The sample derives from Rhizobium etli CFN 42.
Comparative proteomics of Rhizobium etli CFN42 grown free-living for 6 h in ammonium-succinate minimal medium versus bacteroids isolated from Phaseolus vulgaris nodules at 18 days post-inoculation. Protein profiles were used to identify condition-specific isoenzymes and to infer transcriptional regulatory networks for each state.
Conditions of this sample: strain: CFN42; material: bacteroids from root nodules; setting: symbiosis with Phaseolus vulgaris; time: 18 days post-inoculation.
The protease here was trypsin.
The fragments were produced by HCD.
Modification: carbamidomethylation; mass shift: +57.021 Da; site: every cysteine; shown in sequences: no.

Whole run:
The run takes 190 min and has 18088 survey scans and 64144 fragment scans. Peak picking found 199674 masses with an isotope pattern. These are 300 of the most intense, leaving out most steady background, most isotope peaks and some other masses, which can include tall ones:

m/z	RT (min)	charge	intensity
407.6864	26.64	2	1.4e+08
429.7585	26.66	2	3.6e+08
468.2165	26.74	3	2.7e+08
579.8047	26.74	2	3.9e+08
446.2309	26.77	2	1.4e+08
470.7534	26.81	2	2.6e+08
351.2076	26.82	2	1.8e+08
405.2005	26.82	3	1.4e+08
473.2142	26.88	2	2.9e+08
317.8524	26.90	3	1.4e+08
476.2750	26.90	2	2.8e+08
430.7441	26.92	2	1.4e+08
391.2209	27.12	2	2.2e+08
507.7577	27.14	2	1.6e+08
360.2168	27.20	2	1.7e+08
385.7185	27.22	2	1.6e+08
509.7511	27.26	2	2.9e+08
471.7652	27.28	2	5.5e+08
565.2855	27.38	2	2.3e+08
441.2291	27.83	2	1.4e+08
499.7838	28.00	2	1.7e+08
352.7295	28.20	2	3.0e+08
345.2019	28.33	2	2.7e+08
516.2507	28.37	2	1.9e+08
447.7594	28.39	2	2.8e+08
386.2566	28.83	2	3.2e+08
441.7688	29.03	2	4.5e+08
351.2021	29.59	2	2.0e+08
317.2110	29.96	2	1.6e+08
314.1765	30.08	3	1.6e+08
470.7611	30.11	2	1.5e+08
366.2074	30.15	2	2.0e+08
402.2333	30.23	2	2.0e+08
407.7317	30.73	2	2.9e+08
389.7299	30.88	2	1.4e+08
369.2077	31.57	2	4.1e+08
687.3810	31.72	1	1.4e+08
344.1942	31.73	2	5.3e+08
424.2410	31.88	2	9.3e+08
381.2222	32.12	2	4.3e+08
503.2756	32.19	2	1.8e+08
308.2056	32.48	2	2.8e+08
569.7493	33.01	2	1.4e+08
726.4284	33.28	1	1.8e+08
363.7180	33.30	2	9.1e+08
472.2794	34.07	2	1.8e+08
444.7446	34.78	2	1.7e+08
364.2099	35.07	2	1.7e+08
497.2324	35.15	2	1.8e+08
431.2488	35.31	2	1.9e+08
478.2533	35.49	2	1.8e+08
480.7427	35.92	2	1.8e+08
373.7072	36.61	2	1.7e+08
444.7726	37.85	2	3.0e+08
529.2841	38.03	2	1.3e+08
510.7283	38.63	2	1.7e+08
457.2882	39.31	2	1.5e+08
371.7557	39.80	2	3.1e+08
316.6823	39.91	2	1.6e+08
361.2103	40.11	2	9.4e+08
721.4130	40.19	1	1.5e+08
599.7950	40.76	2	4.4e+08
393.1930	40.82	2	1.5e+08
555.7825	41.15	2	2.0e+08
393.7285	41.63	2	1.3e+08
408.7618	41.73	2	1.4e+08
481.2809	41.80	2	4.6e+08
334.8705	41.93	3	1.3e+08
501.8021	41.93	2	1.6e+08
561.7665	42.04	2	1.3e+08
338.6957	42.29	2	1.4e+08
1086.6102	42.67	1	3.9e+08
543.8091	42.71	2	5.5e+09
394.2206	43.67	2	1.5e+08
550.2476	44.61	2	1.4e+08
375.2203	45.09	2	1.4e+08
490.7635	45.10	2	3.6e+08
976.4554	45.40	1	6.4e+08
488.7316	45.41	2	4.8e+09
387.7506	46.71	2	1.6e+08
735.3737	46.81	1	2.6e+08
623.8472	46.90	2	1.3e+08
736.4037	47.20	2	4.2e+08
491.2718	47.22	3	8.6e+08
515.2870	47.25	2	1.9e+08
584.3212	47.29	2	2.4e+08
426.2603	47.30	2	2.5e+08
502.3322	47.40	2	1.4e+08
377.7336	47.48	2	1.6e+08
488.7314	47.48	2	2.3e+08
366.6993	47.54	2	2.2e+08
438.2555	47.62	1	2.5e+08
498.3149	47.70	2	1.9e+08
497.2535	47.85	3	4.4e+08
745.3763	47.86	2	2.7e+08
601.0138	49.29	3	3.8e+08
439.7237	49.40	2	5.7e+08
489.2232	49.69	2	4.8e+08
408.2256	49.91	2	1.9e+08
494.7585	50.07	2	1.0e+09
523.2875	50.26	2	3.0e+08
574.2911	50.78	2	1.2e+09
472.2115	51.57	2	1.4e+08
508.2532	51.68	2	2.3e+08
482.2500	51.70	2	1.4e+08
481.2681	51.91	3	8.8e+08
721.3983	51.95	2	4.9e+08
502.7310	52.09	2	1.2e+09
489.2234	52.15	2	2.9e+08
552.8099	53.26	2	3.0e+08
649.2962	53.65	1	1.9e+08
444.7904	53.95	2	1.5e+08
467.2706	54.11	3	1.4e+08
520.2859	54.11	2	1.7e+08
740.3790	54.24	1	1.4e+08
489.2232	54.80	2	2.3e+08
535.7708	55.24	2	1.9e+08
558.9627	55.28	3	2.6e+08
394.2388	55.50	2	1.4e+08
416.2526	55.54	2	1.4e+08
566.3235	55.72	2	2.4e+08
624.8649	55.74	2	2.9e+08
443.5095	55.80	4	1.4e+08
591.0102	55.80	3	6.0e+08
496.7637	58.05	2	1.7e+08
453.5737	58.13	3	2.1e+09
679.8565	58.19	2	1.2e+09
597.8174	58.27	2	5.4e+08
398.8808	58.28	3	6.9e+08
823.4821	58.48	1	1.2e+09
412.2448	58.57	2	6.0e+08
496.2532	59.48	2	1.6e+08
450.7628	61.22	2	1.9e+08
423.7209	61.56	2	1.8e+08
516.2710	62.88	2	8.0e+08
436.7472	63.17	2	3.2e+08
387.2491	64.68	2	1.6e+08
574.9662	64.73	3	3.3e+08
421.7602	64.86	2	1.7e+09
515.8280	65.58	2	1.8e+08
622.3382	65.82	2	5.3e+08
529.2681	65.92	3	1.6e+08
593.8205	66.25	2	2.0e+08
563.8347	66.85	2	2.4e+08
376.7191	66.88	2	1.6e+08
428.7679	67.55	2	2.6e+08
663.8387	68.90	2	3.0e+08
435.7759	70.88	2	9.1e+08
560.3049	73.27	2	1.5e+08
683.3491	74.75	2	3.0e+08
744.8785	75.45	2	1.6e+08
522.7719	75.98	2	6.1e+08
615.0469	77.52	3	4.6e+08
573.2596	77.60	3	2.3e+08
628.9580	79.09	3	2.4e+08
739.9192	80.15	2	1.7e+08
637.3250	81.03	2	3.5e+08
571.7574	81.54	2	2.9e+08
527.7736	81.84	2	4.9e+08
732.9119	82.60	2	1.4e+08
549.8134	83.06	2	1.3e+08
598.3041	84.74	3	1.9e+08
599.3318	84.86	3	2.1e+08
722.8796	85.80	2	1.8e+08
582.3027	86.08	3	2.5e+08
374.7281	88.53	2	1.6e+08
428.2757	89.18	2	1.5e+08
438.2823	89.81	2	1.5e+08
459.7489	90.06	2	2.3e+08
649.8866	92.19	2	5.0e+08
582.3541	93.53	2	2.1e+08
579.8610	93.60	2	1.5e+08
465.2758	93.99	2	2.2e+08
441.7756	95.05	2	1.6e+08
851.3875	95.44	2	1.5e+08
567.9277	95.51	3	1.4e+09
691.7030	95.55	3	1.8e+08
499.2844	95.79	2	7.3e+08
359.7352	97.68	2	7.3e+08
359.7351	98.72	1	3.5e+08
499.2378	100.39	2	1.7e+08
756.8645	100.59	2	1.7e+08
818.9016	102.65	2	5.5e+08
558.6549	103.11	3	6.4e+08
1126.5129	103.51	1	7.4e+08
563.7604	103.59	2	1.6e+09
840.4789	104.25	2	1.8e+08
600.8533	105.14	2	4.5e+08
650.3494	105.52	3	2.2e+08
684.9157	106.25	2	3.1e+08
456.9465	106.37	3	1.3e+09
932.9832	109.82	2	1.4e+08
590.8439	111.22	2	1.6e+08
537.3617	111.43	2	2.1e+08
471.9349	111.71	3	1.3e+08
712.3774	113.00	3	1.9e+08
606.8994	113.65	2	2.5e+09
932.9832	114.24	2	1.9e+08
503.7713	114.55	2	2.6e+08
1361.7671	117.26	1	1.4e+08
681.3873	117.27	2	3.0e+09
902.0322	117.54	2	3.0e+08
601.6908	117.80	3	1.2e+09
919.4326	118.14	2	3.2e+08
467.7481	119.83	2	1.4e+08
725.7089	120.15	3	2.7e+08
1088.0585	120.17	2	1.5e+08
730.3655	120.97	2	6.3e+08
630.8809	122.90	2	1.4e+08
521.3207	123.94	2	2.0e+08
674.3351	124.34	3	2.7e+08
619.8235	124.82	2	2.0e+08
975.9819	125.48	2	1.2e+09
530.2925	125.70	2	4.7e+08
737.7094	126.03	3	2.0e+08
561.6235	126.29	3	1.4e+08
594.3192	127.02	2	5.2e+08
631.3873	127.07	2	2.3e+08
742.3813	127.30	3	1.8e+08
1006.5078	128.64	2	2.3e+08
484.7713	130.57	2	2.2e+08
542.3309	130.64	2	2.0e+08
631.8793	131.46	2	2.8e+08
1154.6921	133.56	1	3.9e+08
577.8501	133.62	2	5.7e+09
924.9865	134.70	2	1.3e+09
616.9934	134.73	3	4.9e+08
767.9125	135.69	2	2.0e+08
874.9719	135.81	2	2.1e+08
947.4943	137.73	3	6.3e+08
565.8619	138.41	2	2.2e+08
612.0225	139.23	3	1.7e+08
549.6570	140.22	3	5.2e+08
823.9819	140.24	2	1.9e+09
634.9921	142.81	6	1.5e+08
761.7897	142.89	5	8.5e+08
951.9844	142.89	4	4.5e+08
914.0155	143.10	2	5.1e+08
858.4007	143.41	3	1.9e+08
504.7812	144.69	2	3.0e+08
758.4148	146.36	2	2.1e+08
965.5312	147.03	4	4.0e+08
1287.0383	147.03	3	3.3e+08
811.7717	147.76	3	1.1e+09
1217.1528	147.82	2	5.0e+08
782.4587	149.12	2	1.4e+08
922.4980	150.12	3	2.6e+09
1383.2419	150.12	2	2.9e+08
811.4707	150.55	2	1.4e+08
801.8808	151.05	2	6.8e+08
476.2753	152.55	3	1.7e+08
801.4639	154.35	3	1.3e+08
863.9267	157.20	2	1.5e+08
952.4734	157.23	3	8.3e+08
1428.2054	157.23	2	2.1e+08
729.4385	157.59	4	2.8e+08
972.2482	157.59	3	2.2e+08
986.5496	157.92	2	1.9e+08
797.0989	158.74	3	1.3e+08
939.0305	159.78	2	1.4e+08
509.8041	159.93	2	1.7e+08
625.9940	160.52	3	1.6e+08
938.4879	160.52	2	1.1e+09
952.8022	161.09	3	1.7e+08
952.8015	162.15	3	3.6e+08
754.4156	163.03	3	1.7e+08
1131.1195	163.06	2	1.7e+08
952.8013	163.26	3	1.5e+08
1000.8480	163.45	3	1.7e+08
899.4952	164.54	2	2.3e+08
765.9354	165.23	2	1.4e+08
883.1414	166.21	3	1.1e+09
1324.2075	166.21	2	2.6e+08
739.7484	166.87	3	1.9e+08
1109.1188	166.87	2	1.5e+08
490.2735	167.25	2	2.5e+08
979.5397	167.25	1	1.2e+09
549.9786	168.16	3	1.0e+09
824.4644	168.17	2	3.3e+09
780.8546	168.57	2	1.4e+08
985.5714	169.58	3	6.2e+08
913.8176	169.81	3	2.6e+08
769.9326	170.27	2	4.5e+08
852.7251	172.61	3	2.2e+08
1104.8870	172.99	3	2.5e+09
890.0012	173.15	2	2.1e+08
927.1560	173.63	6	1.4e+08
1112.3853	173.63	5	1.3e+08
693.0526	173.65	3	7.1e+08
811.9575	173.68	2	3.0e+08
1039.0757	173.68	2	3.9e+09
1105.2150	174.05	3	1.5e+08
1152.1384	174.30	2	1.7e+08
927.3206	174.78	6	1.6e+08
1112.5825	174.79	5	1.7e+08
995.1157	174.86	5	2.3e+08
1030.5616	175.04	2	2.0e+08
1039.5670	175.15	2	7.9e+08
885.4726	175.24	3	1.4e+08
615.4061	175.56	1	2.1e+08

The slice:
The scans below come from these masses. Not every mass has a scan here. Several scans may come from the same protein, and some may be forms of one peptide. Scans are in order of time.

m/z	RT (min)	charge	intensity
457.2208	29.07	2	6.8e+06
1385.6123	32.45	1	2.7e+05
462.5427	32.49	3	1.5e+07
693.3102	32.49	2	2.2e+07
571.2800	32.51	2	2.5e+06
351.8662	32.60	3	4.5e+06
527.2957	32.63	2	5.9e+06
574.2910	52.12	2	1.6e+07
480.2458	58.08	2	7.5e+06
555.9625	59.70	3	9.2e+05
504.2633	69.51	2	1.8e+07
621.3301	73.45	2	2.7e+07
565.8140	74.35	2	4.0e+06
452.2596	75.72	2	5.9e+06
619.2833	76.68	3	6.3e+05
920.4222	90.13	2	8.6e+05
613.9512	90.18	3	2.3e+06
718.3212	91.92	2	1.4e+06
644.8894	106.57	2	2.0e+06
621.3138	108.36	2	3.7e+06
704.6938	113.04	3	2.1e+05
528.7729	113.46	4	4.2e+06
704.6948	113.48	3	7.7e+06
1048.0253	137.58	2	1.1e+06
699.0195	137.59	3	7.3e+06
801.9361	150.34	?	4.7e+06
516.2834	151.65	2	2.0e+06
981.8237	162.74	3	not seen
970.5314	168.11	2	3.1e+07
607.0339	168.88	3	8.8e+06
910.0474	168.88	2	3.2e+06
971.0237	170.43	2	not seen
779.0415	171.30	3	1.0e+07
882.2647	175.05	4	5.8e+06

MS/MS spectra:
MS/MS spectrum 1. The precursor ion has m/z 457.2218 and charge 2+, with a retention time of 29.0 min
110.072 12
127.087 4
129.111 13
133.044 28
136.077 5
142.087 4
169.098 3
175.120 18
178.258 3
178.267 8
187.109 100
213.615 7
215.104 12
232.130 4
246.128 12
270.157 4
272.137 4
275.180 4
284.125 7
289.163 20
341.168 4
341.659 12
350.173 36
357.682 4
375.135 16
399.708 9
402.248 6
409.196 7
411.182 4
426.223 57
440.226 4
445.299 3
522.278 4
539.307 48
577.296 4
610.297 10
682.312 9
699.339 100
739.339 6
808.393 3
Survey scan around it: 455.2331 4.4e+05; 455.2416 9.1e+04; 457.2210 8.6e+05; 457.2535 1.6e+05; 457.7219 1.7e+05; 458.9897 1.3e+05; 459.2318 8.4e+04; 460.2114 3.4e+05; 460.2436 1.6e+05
Best match: DVCLHNR 0.99
Source protein: prephenate dehydrogenase (tyrC, Q2K3M9)
Fragment ions: 175.12 y1 | 289.16 y2 | 426.22 y3 | 539.31 y4 | 270.16 y4 2+ | 699.34 y5 | 350.17 y5 2+ | 399.71 y6 2+ | 215.10 b2 | 375.14 b3 | 272.14 y2-NH3 | 409.20 y3-NH3 | 522.28 y4-NH3 | 682.31 y5-NH3 | 341.66 y5-NH3 2+ | 187.11 a2 | 411.18 internal CLH | 110.07 immonium H | 133.04 immonium C(cam)

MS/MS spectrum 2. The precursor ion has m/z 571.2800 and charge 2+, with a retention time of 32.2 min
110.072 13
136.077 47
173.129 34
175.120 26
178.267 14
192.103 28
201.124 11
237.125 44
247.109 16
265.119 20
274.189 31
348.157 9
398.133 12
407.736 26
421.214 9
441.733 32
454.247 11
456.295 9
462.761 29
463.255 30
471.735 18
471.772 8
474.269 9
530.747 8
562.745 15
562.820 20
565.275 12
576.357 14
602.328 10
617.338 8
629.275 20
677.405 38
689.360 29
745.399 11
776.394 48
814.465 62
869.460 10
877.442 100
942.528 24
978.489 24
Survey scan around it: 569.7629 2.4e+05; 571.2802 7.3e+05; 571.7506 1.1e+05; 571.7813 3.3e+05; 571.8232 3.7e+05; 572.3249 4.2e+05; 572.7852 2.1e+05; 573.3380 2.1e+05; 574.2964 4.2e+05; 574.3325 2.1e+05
Best match: YTTSSQEAVR 0.99
Source protein: prephenate dehydrogenase (tyrC, Q2K3M9)
Fragment ions: 175.12 y1 | 274.19 y2 | 474.27 y4 | 602.33 y5 | 689.36 y6 | 776.39 y7 | 877.44 y8 | 978.49 y9 | 265.12 b2 | 247.11 b2-H2O | 348.16 b3-H2O | 237.13 a2 | 136.08 immonium Y

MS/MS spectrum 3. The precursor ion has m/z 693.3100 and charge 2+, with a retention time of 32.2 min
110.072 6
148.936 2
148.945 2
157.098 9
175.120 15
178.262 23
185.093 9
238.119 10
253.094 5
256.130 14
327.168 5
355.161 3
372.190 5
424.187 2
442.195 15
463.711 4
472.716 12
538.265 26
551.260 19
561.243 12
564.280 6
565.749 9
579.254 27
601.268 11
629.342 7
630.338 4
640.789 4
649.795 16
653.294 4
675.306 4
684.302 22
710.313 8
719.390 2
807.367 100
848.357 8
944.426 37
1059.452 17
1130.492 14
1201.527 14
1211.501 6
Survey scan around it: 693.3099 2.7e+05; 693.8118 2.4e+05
Best match: SPAADHPGDAYER 0.99
Source protein: Probable 3-oxoacyl-(Acyl-carrier-protein) synthase II protein (RHE_CH02475, Q2K7D4)
Fragment ions: 175.12 y1 | 538.27 y4 | 653.29 y5 | 710.31 y6 | 807.37 y7 | 944.43 y8 | 472.72 y8 2+ | 1059.45 y9 | 1130.49 y10 | 565.75 y10 2+ | 1201.53 y11 | 601.27 y11 2+ | 649.80 y12 2+ | 185.09 b2 | 256.13 b3 | 327.17 b4 | 442.20 b5 | 579.25 b6 | 848.36 b9 | 1211.50 b12 | 463.71 y8-H2O 2+ | 640.79 y12-H2O 2+ | 238.12 b3-H2O | 424.19 b5-H2O | 561.24 b6-H2O | 157.10 a2 | 551.26 a6 | 684.30 prec-H2O 2+ | 253.09 internal DH | 355.16 internal PAAD | 110.07 immonium H

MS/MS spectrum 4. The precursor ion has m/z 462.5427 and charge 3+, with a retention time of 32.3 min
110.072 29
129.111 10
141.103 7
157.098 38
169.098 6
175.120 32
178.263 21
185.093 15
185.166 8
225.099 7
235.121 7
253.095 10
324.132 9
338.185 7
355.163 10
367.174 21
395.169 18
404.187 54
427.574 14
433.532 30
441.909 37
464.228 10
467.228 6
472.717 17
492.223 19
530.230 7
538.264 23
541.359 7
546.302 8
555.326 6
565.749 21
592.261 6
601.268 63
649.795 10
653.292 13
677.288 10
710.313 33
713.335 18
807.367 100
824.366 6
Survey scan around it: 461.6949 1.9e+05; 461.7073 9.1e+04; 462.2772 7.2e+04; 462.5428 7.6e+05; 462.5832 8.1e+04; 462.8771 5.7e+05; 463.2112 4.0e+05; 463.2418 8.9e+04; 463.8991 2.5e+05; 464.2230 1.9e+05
The same neutral mass as scan 3, in a different charge state and at about the same time. Shared peaks include that scan's y4, y5, y6, y7, y8 2+, y10 2+, y11 2+ and y12 2+.
Best match: SPAADHPGDAYER 0.99
Source protein: Probable 3-oxoacyl-(Acyl-carrier-protein) synthase II protein (RHE_CH02475, Q2K7D4)
Fragment ions: 175.12 y1 | 467.23 y3 | 538.26 y4 | 653.29 y5 | 710.31 y6 | 807.37 y7 | 404.19 y7 2+ | 472.72 y8 2+ | 530.23 y9 2+ | 565.75 y10 2+ | 601.27 y11 2+ | 649.80 y12 2+ | 433.53 y12 3+ | 185.09 b2 | 592.26 y11-H2O 2+ | 157.10 a2 | 141.10 internal PA-CO | 169.10 internal PA | 225.10 internal DH-CO | 235.12 internal HP | 253.10 internal DH | 324.13 internal ADH | 355.16 internal PAAD | 395.17 internal AADH | 492.22 internal PAADH | 110.07 immonium H

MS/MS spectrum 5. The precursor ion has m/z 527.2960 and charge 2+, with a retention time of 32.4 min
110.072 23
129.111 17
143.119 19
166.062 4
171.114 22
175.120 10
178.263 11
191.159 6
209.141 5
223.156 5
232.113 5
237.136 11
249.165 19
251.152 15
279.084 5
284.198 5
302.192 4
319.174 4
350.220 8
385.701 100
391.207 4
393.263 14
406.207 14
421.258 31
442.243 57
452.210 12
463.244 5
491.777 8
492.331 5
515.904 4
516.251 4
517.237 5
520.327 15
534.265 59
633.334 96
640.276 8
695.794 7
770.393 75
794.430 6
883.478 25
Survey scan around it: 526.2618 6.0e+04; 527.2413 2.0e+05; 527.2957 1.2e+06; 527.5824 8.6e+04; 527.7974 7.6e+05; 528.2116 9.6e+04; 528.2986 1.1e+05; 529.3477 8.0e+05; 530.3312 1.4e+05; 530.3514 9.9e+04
Best match: AVIHVQSSGR 0.99
Source protein: ATP-dependent Clp protease, ATP-binding subunit protein (clpA, Q2K8Z3)
Fragment ions: 175.12 y1 | 319.17 y3 | 406.21 y4 | 534.27 y5 | 633.33 y6 | 770.39 y7 | 385.70 y7 2+ | 883.48 y8 | 442.24 y8 2+ | 491.78 y9 2+ | 171.11 b2 | 284.20 b3 | 421.26 b4 | 520.33 b5 | 516.25 y5-H2O | 517.24 y5-NH3 | 143.12 a2 | 393.26 a4 | 492.33 a5 | 209.14 internal HV-CO | 223.16 internal IH-CO | 237.14 internal HV | 251.15 internal IH | 350.22 internal VIH | 110.07 immonium H

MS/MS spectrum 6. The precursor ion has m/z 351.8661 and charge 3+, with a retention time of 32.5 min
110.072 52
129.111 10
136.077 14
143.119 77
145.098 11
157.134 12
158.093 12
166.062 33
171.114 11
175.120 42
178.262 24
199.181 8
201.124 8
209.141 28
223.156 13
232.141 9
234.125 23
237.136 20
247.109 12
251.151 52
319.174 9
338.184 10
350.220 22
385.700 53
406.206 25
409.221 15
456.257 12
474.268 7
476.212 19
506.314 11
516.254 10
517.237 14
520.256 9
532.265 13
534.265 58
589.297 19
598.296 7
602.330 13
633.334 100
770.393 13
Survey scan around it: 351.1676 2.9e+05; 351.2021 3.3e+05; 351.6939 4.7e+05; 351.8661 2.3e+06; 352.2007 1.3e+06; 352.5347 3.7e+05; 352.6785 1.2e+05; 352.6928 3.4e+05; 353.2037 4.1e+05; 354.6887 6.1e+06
The same neutral mass as scan 5, in a different charge state and at about the same time. The peaks in common include that scan's b2, y1, y3, y4, y5, y6, y7 and y7 2+.
Best match: AVIHVQSSGR 0.99
Source protein: ATP-dependent Clp protease, ATP-binding subunit protein (clpA, Q2K8Z3)
Fragment ions: 175.12 y1 | 232.14 y2 | 319.17 y3 | 406.21 y4 | 534.27 y5 | 633.33 y6 | 770.39 y7 | 385.70 y7 2+ | 171.11 b2 | 158.09 y1-NH3 | 516.25 y5-H2O | 517.24 y5-NH3 | 143.12 a2 | 209.14 internal HV-CO | 223.16 internal IH-CO | 237.14 internal HV | 251.15 internal IH | 350.22 internal VIH | 110.07 immonium H

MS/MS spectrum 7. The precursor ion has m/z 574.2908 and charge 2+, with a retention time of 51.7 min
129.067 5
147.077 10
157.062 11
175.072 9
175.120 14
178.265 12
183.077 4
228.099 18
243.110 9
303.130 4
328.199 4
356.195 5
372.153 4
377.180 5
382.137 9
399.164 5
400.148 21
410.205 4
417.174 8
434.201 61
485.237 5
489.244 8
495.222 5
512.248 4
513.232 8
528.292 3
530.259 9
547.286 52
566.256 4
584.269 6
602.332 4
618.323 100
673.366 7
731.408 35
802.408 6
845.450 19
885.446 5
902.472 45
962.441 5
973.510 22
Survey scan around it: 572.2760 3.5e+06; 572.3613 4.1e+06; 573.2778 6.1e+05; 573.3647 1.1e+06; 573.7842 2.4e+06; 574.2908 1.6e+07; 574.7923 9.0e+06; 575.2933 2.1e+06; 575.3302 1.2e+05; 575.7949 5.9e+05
Best match: no confident match

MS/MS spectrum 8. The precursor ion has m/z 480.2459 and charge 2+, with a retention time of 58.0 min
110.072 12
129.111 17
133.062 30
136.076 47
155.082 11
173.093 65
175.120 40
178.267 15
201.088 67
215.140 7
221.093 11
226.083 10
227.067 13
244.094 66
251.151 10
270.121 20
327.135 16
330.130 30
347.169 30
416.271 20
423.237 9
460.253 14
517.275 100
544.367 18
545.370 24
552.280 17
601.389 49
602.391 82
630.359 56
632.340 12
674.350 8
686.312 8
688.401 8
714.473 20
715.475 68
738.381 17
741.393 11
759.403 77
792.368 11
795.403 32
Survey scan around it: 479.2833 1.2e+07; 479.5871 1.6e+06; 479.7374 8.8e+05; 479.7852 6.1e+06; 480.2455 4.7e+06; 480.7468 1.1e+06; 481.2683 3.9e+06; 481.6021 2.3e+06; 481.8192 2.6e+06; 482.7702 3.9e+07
Best match: AEELGLGDR 0.99
Source protein: prephenate dehydrogenase (tyrC, Q2K3M9)
Fragment ions: 175.12 y1 | 347.17 y3 | 460.25 y4 | 517.28 y5 | 630.36 y6 | 759.40 y7 | 201.09 b2 | 330.13 b3 | 741.39 y7-H2O | 173.09 a2

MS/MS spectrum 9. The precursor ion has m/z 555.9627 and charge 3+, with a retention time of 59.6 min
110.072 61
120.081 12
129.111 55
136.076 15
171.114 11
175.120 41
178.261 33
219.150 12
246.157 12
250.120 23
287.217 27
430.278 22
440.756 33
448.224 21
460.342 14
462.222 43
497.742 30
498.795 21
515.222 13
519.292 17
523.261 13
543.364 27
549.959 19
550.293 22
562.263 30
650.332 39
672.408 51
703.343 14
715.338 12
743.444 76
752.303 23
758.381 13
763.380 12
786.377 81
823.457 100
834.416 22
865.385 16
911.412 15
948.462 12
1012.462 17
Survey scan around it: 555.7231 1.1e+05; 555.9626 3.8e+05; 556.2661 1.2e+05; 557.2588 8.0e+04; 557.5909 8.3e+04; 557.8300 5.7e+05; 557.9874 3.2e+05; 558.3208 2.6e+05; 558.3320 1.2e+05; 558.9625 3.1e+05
Best match: ERNDVTAHAEIAAIR 0.99
Source protein: tRNA-specific adenosine deaminase (codAch1, Q2KBZ1)
Fragment ions: 175.12 y1 | 430.28 y4 | 543.36 y5 | 672.41 y6 | 743.44 y7 | 440.76 y8 2+ | 515.22 b4 | 715.34 b6 | 786.38 b7 | 462.22 b8 2+ | 497.74 b9 2+ | 562.26 b10 2+ | 758.38 a7 | 549.96 prec-H2O 3+ | 550.29 prec-NH3 3+ | 110.07 immonium H

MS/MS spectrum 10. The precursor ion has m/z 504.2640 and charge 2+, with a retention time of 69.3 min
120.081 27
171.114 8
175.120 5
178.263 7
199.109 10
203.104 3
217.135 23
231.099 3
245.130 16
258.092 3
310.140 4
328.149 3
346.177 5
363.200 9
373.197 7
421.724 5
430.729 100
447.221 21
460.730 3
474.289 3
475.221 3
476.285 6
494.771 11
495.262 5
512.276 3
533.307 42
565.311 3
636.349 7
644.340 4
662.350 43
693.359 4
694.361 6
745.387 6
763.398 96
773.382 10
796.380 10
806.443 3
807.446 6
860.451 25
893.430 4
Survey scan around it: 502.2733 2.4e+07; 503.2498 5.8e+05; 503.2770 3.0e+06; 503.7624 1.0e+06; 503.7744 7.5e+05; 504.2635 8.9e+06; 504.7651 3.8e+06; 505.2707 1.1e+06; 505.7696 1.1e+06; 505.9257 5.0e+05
Best match: FPTEGLSTR 0.99
Source protein: Probable 3-oxoacyl-(Acyl-carrier-protein) synthase II protein (RHE_CH02475, Q2K7D4)
Fragment ions: 175.12 y1 | 363.20 y3 | 476.29 y4 | 533.31 y5 | 662.35 y6 | 763.40 y7 | 860.45 y8 | 430.73 y8 2+ | 245.13 b2 | 346.18 b3 | 475.22 b4 | 644.34 y6-H2O | 745.39 y7-H2O | 373.20 y7-H2O 2+ | 421.72 y8-H2O 2+ | 217.14 a2 | 495.26 prec-H2O 2+ | 171.11 internal GL | 199.11 internal PT | 203.10 internal TE-CO | 231.10 internal TE | 310.14 internal PTE-H2O | 328.15 internal PTE | 120.08 immonium F

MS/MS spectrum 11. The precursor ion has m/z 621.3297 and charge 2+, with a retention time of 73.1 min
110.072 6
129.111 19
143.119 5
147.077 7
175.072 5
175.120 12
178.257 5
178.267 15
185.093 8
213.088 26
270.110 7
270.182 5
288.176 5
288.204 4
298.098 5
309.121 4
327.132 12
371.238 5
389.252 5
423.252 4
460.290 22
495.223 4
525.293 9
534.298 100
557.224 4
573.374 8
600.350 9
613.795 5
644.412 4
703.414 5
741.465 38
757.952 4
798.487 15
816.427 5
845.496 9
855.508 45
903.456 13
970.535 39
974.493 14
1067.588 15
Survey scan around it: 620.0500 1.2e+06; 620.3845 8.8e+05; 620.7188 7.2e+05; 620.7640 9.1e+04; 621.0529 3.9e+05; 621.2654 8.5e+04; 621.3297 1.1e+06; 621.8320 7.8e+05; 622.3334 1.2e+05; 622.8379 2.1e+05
Best match: SSPDGGPAIATIR 0.99
Source protein: Probable 3-oxoacyl-(Acyl-carrier-protein) synthase II protein (RHE_CH02475, Q2K7D4)
Fragment ions: 175.12 y1 | 288.20 y2 | 389.25 y3 | 460.29 y4 | 573.37 y5 | 644.41 y6 | 741.47 y7 | 371.24 y7 2+ | 798.49 y8 | 855.51 y9 | 970.54 y10 | 1067.59 y11 | 534.30 y11 2+ | 175.07 b2 | 525.29 y11-H2O 2+ | 147.08 a2 | 185.09 internal SP | 213.09 internal PD | 270.11 internal PDG | 327.13 internal PDGG | 495.22 internal PDGGPA

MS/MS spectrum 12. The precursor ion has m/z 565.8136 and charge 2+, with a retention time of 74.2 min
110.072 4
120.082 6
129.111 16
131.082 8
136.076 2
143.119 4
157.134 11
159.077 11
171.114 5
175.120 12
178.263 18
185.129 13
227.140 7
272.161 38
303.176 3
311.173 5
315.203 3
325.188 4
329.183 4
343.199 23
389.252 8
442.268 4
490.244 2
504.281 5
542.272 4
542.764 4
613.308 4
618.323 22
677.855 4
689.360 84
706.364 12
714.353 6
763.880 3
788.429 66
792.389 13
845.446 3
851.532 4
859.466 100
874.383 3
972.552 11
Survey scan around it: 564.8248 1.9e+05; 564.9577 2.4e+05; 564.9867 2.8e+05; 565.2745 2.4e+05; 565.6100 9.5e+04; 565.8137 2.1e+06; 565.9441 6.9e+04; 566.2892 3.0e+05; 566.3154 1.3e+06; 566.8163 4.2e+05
Best match: SAIAVANDTLR 0.99
Source protein: Lipase protein (RHE_CH03106, Q2K5L4)
Fragment ions: 175.12 y1 | 389.25 y3 | 504.28 y4 | 618.32 y5 | 689.36 y6 | 788.43 y7 | 859.47 y8 | 972.55 y9 | 159.08 b2 | 272.16 b3 | 343.20 b4 | 442.27 b5 | 325.19 b4-H2O | 131.08 a2 | 315.20 a4 | 143.12 internal AV-CO | 157.13 internal AI-CO | 171.11 internal AV | 185.13 internal AI

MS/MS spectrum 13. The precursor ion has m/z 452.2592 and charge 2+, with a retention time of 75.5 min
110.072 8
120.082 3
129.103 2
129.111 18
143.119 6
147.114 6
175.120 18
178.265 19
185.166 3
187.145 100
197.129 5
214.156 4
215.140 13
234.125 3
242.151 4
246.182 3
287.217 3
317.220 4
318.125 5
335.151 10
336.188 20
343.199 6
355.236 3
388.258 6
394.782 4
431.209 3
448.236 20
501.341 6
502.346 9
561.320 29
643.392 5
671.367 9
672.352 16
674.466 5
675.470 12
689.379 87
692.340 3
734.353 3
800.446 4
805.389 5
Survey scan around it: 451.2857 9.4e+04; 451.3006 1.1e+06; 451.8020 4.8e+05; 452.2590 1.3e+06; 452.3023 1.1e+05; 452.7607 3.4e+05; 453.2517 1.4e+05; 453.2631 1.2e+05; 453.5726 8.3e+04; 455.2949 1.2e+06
Best match: TIQILCR 0.99
Source protein: ATP-dependent Clp protease, ATP-binding subunit protein (clpA, Q2K8Z3)
Fragment ions: 175.12 y1 | 335.15 y2 | 448.24 y3 | 561.32 y4 | 689.38 y5 | 215.14 b2 | 343.20 b3 | 318.13 y2-NH3 | 431.21 y3-NH3 | 672.35 y5-NH3 | 197.13 b2-H2O | 187.15 a2 | 214.16 internal IQ-CO | 242.15 internal IQ | 355.24 internal IQI

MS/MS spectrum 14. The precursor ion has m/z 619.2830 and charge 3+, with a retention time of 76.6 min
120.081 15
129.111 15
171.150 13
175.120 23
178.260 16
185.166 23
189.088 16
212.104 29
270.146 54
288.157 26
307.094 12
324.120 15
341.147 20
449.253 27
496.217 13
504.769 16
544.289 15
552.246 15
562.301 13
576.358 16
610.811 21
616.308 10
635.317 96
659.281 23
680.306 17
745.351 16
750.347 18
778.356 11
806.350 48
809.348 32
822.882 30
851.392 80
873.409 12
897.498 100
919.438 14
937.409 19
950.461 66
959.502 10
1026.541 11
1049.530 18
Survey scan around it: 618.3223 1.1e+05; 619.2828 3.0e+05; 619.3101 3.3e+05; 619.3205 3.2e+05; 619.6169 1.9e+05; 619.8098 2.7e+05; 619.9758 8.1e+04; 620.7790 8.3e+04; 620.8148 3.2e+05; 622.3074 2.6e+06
Best match: ESHAAYFLQEQEM[+15.9949]TR 0.99
Source protein: ATP-dependent Clp protease, ATP-binding subunit protein (clpA, Q2K8Z3)
Fragment ions: 175.12 y1 | 212.10 y3 2+ | 552.25 y4 | 680.31 y5 | 809.35 y6 | 937.41 y7 | 496.22 b5 | 659.28 b6 | 806.35 b7 | 919.44 b8 | 616.31 y5-CH4SO | 745.35 y6-CH4SO | 873.41 y7-CH4SO | 189.09 a2 | 778.36 a7 | 120.08 immonium F

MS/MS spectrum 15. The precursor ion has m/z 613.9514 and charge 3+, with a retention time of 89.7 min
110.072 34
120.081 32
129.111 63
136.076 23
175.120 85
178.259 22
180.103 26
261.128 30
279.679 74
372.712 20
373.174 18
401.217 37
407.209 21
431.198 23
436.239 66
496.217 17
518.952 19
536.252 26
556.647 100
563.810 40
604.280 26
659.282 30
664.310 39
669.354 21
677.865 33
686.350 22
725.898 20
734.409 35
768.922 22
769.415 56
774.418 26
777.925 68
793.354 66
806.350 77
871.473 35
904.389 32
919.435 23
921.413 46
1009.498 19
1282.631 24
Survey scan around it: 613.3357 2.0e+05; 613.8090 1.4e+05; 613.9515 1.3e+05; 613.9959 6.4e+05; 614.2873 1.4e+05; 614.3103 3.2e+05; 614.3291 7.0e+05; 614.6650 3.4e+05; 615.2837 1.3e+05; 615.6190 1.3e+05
Relative to scan 14, this peptide measures about 15.99 Da lighter. Shared peaks include scan 14's b5, b6, b7, b8 and y1. Shifted by that mass: scan 14's y4 to 536.25, y5 to 664.31, y6 to 793.35, y7 to 921.41.
Best match: ESHAAYFLQEQEMTR 0.99
Source protein: ATP-dependent Clp protease, ATP-binding subunit protein (clpA, Q2K8Z3)
Fragment ions: 175.12 y1 | 407.21 y3 | 536.25 y4 | 664.31 y5 | 793.35 y6 | 921.41 y7 | 496.22 b5 | 659.28 b6 | 806.35 b7 | 919.44 b8 | 904.39 y7-NH3 | 110.07 immonium H | 120.08 immonium F | 136.08 immonium Y

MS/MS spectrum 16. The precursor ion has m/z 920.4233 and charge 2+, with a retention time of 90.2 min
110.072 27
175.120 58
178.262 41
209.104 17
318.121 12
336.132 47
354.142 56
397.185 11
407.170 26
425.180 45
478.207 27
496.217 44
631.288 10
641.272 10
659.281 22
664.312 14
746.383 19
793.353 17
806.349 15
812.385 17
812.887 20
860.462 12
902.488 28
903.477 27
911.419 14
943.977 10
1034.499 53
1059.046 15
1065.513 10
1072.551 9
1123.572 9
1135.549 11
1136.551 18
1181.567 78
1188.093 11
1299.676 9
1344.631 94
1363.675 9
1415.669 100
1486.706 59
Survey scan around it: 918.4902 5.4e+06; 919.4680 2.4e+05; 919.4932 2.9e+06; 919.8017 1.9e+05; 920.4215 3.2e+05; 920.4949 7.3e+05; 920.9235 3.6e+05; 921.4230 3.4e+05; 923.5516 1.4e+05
The same neutral mass as scan 15, in a different charge state and at about the same time. The peaks in common include that scan's b5, b6, b7, y1, y5 and y6.
Best match: ESHAAYFLQEQEMTR 0.99
Source protein: ATP-dependent Clp protease, ATP-binding subunit protein (clpA, Q2K8Z3)
Fragment ions: 175.12 y1 | 664.31 y5 | 793.35 y6 | 1034.50 y8 | 1181.57 y9 | 1344.63 y10 | 1415.67 y11 | 1486.71 y12 | 812.39 y13 2+ | 354.14 b3 | 425.18 b4 | 496.22 b5 | 659.28 b6 | 806.35 b7 | 336.13 b3-H2O | 407.17 b4-H2O | 478.21 b5-H2O | 641.27 b6-H2O | 397.19 a4 | 631.29 a6 | 911.42 prec-H2O 2+ | 209.10 internal HA | 110.07 immonium H | 812.89 y13 2+ 13C

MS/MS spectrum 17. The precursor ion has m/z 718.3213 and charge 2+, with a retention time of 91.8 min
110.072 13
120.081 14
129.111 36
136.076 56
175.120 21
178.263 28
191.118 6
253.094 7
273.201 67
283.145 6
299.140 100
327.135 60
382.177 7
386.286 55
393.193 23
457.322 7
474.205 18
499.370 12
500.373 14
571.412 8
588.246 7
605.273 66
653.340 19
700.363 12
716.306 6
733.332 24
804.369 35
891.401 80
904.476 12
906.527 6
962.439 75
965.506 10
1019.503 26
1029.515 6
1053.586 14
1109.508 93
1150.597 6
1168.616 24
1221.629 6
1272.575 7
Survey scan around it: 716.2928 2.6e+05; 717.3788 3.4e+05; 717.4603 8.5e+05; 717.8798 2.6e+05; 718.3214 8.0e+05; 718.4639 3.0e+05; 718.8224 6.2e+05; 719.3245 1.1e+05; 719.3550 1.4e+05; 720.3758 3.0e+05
Best match: YYFASAQPDSMR 0.99
Source protein: ProQ/FinO domain-containing protein (GGE46_003907, A0A7W7EFS2)
Fragment ions: 175.12 y1 | 393.19 y3 | 605.27 y5 | 733.33 y6 | 804.37 y7 | 891.40 y8 | 962.44 y9 | 1109.51 y10 | 1272.58 y11 | 327.14 b2 | 474.21 b3 | 588.25 y5-NH3 | 716.31 y6-NH3 | 299.14 a2 | 382.18 internal YFA | 120.08 immonium F | 136.08 immonium Y

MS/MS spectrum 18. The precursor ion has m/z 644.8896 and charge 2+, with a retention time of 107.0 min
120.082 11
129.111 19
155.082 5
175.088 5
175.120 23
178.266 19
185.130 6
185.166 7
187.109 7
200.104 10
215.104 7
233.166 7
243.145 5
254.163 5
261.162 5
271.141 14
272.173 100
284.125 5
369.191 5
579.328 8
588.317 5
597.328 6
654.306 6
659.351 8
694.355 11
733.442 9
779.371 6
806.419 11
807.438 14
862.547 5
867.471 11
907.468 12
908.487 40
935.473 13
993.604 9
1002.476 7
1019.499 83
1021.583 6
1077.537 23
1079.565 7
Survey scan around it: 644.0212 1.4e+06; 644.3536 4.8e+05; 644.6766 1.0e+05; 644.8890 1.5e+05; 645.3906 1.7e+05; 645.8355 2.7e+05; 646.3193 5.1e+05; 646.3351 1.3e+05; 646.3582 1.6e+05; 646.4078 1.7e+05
Best match: no peptide assigned

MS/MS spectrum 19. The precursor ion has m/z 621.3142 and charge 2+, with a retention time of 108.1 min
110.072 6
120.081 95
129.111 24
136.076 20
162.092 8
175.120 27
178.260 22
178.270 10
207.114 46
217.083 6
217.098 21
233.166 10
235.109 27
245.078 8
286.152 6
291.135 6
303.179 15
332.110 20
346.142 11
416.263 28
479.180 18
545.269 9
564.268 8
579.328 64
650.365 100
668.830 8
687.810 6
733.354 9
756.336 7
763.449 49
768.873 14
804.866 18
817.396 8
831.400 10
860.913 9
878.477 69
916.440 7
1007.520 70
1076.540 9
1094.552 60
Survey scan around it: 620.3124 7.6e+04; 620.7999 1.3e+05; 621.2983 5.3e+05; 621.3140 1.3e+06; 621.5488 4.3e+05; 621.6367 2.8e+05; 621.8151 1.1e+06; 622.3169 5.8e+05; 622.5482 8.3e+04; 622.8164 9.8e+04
Best match: FSEDLAYLQR 0.99
Source protein: prephenate dehydrogenase (tyrC, Q2K3M9)
Fragment ions: 175.12 y1 | 303.18 y2 | 416.26 y3 | 579.33 y4 | 650.37 y5 | 763.45 y6 | 878.48 y7 | 1007.52 y8 | 1094.55 y9 | 235.11 b2 | 479.18 b4 | 286.15 y2-NH3 | 1076.54 y9-H2O | 217.10 b2-H2O | 346.14 b3-H2O | 207.11 a2 | 217.08 internal SE | 245.08 internal ED | 332.11 internal SED | 120.08 immonium F | 136.08 immonium Y

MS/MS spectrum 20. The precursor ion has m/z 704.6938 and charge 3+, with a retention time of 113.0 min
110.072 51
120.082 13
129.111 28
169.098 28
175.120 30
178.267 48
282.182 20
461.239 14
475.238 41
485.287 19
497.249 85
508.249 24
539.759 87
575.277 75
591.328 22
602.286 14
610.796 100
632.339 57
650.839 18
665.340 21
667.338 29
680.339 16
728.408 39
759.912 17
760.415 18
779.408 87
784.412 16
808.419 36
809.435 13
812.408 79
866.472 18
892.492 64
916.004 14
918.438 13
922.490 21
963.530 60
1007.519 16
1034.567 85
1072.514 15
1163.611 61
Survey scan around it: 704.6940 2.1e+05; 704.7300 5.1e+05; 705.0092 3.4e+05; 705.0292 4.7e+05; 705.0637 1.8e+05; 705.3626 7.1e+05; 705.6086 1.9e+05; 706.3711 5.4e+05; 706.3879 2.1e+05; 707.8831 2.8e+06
Best match: QRPDPAFHEAALFGAISER 0.99
Source protein: Probable 3-oxoacyl-(Acyl-carrier-protein) synthase II protein (RHE_CH02475, Q2K7D4)
Fragment ions: 175.12 y1 | 632.34 y6 | 779.41 y7 | 892.49 y8 | 963.53 y9 | 1034.57 y10 | 1163.61 y11 | 650.84 y12 2+ | 808.42 y15 2+ | 497.25 b4 | 665.34 b6 | 812.41 b7 | 475.24 b8 2+ | 539.76 b9 2+ | 575.28 b10 2+ | 610.80 b11 2+ | 667.34 b12 2+ | 602.29 b11-NH3 2+ | 784.41 a7 | 169.10 internal PA | 110.07 immonium H | 120.08 immonium F

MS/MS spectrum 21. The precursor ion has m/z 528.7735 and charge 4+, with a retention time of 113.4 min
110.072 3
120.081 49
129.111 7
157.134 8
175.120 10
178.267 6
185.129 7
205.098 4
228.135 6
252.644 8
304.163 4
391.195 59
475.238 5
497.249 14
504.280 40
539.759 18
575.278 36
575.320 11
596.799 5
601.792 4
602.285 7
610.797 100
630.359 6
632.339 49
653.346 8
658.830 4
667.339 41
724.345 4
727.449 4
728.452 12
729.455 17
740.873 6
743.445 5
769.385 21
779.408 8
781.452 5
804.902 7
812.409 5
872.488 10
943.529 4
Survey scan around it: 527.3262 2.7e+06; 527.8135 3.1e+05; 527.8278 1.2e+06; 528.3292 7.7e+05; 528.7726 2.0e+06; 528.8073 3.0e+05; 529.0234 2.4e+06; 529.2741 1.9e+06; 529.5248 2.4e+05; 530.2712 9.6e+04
The same neutral mass as scan 20, in a different charge state and at about the same time. Recurring here: that scan's b8 2+, b9 2+, b10 2+, b11 2+, b12 2+, y1, y6 and y7.
Best match: QRPDPAFHEAALFGAISER 0.99
Source protein: Probable 3-oxoacyl-(Acyl-carrier-protein) synthase II protein (RHE_CH02475, Q2K7D4)
Fragment ions: 175.12 y1 | 304.16 y2 | 391.20 y3 | 504.28 y4 | 252.64 y4 2+ | 575.32 y5 | 632.34 y6 | 779.41 y7 | 497.25 b4 | 812.41 b7 | 475.24 b8 2+ | 539.76 b9 2+ | 575.28 b10 2+ | 610.80 b11 2+ | 667.34 b12 2+ | 740.87 b13 2+ | 769.39 b14 2+ | 804.90 b15 2+ | 601.79 b11-H2O 2+ | 602.29 b11-NH3 2+ | 658.83 b12-NH3 2+ | 157.13 internal AL-CO | 185.13 internal AL | 205.10 internal FG | 110.07 immonium H | 120.08 immonium F

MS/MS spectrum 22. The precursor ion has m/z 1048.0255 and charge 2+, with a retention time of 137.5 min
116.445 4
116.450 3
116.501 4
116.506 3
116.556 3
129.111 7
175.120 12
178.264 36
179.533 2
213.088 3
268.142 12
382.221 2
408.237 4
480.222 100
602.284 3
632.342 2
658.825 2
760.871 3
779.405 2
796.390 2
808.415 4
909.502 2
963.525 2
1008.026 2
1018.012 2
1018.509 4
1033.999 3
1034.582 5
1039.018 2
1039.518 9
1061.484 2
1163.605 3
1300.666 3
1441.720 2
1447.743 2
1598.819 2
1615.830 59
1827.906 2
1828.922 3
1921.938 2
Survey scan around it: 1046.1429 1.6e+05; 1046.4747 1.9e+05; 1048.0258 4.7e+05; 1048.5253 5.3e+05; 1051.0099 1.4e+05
Relative to scan 20, this peptide measures about 17.02 Da lighter. The peaks in common include that scan's y1, y6, y7, y9, y11 and y15 2+. Moved by the same mass, divided by the ion's charge: that scan's b4 to 480.22, b11 2+ to 602.28, b12 2+ to 658.83.
Best match: [-17.0265]-QRPDPAFHEAALFGAISER 0.99
Source protein: Probable 3-oxoacyl-(Acyl-carrier-protein) synthase II protein (RHE_CH02475, Q2K7D4)
Fragment ions: 175.12 y1 | 632.34 y6 | 779.41 y7 | 963.53 y9 | 1163.61 y11 | 1300.67 y12 | 1447.74 y13 | 1615.83 y15 | 808.42 y15 2+ | 1827.91 y17 | 268.14 b2 | 480.22 b4 | 1061.48 b9 | 602.28 b11 2+ | 658.83 b12 2+ | 760.87 b14 2+ | 796.39 b15 2+ | 1598.82 y15-NH3 | 1039.02 prec-H2O 2+ | 1039.52 prec-NH3 2+ | 213.09 internal PD | 1828.92 y17 13C

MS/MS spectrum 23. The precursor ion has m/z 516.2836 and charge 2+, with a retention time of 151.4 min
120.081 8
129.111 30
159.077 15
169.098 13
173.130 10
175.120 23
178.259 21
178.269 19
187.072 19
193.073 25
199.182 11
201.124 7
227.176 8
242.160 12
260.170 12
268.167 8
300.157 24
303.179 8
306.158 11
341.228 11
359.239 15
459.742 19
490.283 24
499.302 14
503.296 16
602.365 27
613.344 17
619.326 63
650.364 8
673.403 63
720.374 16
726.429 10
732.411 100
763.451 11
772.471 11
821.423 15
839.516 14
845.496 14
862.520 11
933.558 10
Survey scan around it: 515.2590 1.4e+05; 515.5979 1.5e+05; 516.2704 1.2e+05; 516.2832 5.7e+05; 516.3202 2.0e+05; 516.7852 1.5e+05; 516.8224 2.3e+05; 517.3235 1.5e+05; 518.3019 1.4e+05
Best match: DAILEMLAR 0.99
Source protein: prephenate dehydrogenase (tyrC, Q2K3M9)
Fragment ions: 175.12 y1 | 359.24 y3 | 490.28 y4 | 619.33 y5 | 732.41 y6 | 845.50 y7 | 187.07 b2 | 300.16 b3 | 159.08 a2

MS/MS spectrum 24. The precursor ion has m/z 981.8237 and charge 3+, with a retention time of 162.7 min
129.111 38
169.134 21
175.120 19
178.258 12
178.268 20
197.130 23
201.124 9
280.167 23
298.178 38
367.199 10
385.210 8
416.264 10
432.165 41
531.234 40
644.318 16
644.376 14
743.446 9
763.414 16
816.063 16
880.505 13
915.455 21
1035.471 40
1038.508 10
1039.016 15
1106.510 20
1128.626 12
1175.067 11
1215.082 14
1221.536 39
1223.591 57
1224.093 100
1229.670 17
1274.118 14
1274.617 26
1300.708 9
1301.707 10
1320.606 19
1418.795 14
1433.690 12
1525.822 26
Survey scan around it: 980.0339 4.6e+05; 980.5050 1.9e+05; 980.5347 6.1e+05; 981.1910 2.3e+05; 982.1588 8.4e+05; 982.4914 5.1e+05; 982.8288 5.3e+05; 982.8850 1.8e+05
Best match: ISPVTPSGESFDSNPQATFTHVVEGLAR 0.99
Source protein: Glycerol trinitrate reductase protein (nerA, Q2K5Z0)
Fragment ions: 175.12 y1 | 416.26 y4 | 644.38 y6 | 743.45 y7 | 880.51 y8 | 1128.63 y10 | 1229.67 y11 | 1300.71 y12 | 1525.82 y14 | 763.41 y14 2+ | 1038.51 y19 2+ | 1175.07 y22 2+ | 1223.59 y23 2+ | 1274.12 y24 2+ | 201.12 b2 | 298.18 b3 | 1215.08 y23-NH3 2+ | 280.17 b3-H2O | 385.21 internal SPVT | 1039.02 y19 2+ 13C | 1224.09 y23 2+ 13C | 1274.62 y24 2+ 13C | 1301.71 y12 13C

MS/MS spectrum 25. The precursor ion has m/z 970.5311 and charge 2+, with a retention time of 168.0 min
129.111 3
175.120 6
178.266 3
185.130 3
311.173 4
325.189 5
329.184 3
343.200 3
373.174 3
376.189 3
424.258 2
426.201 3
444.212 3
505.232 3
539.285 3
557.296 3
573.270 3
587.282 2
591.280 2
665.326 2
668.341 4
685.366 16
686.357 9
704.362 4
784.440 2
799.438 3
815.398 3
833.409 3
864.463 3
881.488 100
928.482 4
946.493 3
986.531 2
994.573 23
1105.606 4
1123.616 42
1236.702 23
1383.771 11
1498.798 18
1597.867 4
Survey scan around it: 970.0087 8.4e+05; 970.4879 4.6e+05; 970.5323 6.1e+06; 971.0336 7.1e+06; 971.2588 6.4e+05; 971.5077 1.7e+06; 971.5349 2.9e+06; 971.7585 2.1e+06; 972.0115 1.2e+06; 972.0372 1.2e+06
Best match: IAGTVDFIEIPVPNAVER 0.99
Source protein: Probable 3-oxoacyl-(Acyl-carrier-protein) synthase II protein (RHE_CH02475, Q2K7D4)
Fragment ions: 175.12 y1 | 685.37 y6 | 784.44 y7 | 881.49 y8 | 994.57 y9 | 1123.62 y10 | 1236.70 y11 | 1383.77 y12 | 1498.80 y13 | 1597.87 y14 | 799.44 y14 2+ | 185.13 b2 | 343.20 b4 | 557.30 b6 | 704.36 b7 | 946.49 b9 | 668.34 y6-NH3 | 864.46 y8-NH3 | 1105.61 y10-H2O | 325.19 b4-H2O | 424.26 b5-H2O | 539.29 b6-H2O | 686.36 b7-H2O | 928.48 b9-H2O | 311.17 internal VPN | 329.18 internal AGTV | 373.17 internal GTVD | 376.19 internal DFI | 505.23 internal DFIE

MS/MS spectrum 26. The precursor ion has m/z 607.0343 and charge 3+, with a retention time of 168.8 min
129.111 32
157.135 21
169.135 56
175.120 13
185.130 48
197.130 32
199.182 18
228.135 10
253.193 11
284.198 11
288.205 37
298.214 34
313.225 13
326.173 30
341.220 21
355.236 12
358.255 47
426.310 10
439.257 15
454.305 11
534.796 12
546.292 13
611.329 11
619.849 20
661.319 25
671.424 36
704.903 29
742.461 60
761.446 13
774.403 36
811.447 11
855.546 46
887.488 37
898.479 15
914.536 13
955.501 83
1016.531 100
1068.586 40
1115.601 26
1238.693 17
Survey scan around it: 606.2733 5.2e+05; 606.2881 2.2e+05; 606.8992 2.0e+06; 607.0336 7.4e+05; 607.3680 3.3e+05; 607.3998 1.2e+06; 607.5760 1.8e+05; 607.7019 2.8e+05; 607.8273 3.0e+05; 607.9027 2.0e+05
Best match: IALIGIGLIGSSLAHDIR 0.99
Source protein: prephenate dehydrogenase (tyrC, Q2K3M9)
Fragment ions: 175.12 y1 | 288.21 y2 | 611.33 y5 | 811.45 y7 | 898.48 y8 | 955.50 y9 | 1068.59 y10 | 534.80 y10 2+ | 1238.69 y12 | 619.85 y12 2+ | 704.90 y14 2+ | 761.45 y15 2+ | 185.13 b2 | 298.21 b3 | 157.14 a2 | 228.14 internal GIG | 284.20 internal LIG | 341.22 internal IGIG | 355.24 internal ALIG

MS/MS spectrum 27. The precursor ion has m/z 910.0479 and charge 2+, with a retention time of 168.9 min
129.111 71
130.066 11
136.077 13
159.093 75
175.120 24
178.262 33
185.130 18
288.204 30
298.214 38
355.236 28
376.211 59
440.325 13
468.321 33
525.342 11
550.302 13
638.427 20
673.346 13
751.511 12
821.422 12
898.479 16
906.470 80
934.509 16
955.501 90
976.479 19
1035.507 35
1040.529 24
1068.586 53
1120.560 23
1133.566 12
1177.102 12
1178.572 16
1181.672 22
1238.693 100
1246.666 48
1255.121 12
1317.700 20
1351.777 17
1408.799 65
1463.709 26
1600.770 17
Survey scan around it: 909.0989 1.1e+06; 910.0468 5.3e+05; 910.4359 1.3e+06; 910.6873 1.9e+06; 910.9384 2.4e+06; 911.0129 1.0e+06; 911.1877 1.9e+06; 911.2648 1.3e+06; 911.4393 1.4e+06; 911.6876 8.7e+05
The same neutral mass as scan 26, at another charge and at about the same time. The peaks in common include scan 26's b2, b3, y1, y2, y8, y9, y10 and y12.
Best match: IALIGIGLIGSSLAHDIR 0.99
Source protein: prephenate dehydrogenase (tyrC, Q2K3M9)
Fragment ions: 175.12 y1 | 288.20 y2 | 898.48 y8 | 955.50 y9 | 1068.59 y10 | 1181.67 y11 | 1238.69 y12 | 1351.78 y13 | 1408.80 y14 | 185.13 b2 | 298.21 b3 | 468.32 b5 | 638.43 b7 | 751.51 b8 | 440.33 a5 | 355.24 internal ALIG

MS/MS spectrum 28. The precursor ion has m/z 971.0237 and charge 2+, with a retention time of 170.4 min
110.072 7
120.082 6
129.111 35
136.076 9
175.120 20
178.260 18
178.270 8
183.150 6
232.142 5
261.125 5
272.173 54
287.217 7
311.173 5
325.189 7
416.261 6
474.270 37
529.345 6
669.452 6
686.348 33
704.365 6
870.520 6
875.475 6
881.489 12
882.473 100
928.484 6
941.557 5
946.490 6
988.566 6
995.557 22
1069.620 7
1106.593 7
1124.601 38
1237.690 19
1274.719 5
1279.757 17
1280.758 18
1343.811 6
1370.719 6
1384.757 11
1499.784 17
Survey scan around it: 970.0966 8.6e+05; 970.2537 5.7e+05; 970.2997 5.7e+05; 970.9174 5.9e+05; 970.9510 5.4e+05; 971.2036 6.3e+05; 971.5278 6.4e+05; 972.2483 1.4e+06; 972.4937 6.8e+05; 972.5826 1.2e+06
Against scan 25, the neutral mass is about 0.99 Da heavier. Recurring here: that scan's b7, b9 and y1. Shifted by that mass: that scan's y6 to 686.35, y8 to 882.47, y9 to 995.56, y10 to 1124.60, y11 to 1237.69.
Best match: IAGTVDFIEIPVPN[+0.9840]AVER 0.98
Source protein: Probable 3-oxoacyl-(Acyl-carrier-protein) synthase II protein (RHE_CH02475, Q2K7D4)
Fragment ions: 175.12 y1 | 474.27 y4 | 686.35 y6 | 882.47 y8 | 995.56 y9 | 1124.60 y10 | 1237.69 y11 | 1384.76 y12 | 1499.78 y13 | 704.37 b7 | 946.49 b9 | 1106.59 y10-H2O | 325.19 b4-H2O | 928.48 b9-H2O | 120.08 immonium F

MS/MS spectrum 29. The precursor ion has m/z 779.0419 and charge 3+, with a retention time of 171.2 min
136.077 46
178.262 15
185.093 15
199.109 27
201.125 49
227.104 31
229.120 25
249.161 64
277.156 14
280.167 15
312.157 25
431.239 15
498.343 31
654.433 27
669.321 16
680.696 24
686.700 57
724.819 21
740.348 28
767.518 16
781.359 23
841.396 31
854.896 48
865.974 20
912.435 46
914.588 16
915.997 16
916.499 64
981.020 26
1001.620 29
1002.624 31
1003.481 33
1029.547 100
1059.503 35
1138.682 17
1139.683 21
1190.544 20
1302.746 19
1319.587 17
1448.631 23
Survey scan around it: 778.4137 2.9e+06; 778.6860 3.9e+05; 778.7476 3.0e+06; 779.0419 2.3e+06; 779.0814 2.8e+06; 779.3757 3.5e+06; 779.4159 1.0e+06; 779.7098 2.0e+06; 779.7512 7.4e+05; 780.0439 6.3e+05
Best match: EVTPSIFIEEMFATGHDAANR 0.99
Source protein: Hypothetical conserved protein (RHE_CH02809, Q2K6F9)
Fragment ions: 431.24 y4 | 740.35 y7 | 841.40 y8 | 912.44 y9 | 1059.50 y10 | 1190.54 y11 | 1319.59 y12 | 1448.63 y13 | 724.82 y13 2+ | 781.36 y14 2+ | 854.90 y15 2+ | 1003.48 y18 2+ | 669.32 y18 3+ | 229.12 b2 | 312.16 b3-H2O | 201.13 a2
Probably mixed in: YLPETGEEIYHSFLGVPILR (3+), giving 277.16 b2 | 498.34 y4 | 654.43 y6 | 767.52 y7 | 914.59 y8 | 1001.62 y9 | 1138.68 y10

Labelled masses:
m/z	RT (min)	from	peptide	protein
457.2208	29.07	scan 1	DVCLHNR	tyrC
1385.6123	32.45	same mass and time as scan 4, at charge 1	SPAADHPGDAYER	Probable 3-oxoacyl-(Acyl-carrier-protein) synthase II protein (Q2K7D4)
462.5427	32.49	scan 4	SPAADHPGDAYER	Probable 3-oxoacyl-(Acyl-carrier-protein) synthase II protein (Q2K7D4)
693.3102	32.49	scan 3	SPAADHPGDAYER	Probable 3-oxoacyl-(Acyl-carrier-protein) synthase II protein (Q2K7D4)
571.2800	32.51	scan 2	YTTSSQEAVR	tyrC
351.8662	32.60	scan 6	AVIHVQSSGR	clpA
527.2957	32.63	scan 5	AVIHVQSSGR	clpA
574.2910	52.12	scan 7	unlabelled	-
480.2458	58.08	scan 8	AEELGLGDR	tyrC
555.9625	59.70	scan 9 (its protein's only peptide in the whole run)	ERNDVTAHAEIAAIR	codAch1 (rests on one peptide)
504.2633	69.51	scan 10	FPTEGLSTR	Probable 3-oxoacyl-(Acyl-carrier-protein) synthase II protein (Q2K7D4)
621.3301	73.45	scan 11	SSPDGGPAIATIR	Probable 3-oxoacyl-(Acyl-carrier-protein) synthase II protein (Q2K7D4)
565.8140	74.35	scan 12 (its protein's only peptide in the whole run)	SAIAVANDTLR	Lipase protein (Q2K5L4) (rests on one peptide)
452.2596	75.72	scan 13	TIQILCR	clpA
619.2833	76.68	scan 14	ESHAAYFLQEQEM[+15.9949]TR	clpA
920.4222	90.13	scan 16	ESHAAYFLQEQEMTR	clpA
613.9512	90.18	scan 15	ESHAAYFLQEQEMTR	clpA
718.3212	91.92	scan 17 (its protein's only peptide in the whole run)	YYFASAQPDSMR	ProQ/FinO domain-containing protein (A0A7W7EFS2) (rests on one peptide)
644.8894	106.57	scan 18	unlabelled	-
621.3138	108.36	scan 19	FSEDLAYLQR	tyrC
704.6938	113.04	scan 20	QRPDPAFHEAALFGAISER	Probable 3-oxoacyl-(Acyl-carrier-protein) synthase II protein (Q2K7D4)
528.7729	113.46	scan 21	QRPDPAFHEAALFGAISER	Probable 3-oxoacyl-(Acyl-carrier-protein) synthase II protein (Q2K7D4)
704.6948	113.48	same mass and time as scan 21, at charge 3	QRPDPAFHEAALFGAISER	Probable 3-oxoacyl-(Acyl-carrier-protein) synthase II protein (Q2K7D4)
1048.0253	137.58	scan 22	[-17.0265]-QRPDPAFHEAALFGAISER	Probable 3-oxoacyl-(Acyl-carrier-protein) synthase II protein (Q2K7D4)
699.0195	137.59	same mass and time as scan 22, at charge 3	[-17.0265]-QRPDPAFHEAALFGAISER	Probable 3-oxoacyl-(Acyl-carrier-protein) synthase II protein (Q2K7D4)
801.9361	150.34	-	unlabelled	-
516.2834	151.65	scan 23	DAILEMLAR	tyrC
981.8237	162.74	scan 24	ISPVTPSGESFDSNPQATFTHVVEGLAR	nerA
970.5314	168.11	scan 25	IAGTVDFIEIPVPNAVER	Probable 3-oxoacyl-(Acyl-carrier-protein) synthase II protein (Q2K7D4)
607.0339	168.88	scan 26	IALIGIGLIGSSLAHDIR	tyrC
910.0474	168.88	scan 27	IALIGIGLIGSSLAHDIR	tyrC
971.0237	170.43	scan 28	IAGTVDFIEIPVPN[+0.9840]AVER	Probable 3-oxoacyl-(Acyl-carrier-protein) synthase II protein (Q2K7D4)
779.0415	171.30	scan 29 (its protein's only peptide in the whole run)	EVTPSIFIEEMFATGHDAANR	Hypothetical conserved protein (Q2K6F9) (rests on one peptide)
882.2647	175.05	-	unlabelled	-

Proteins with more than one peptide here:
- Scans 1, 2, 8, 19, 23, 26 and 27: 6 peptides of prephenate dehydrogenase (tyrC, Q2K3M9). These scans cover residues 8-25, 46-64 and 238-263 of its 308 residues.
- Scans 3, 4, 10, 11, 20, 21, 22, 25 and 28: 5 peptides of Probable 3-oxoacyl-(Acyl-carrier-protein) synthase II protein (RHE_CH02475, Q2K7D4). These scans cover residues 50-76, 123-135, 142-160 and 287-299 of its 428 residues.
- Scans 5, 6, 13, 14, 15 and 16: 3 peptides of ATP-dependent Clp protease, ATP-binding subunit protein (clpA, Q2K8Z3). These scans cover residues 92-101, 118-132 and 213-219 of its 829 residues.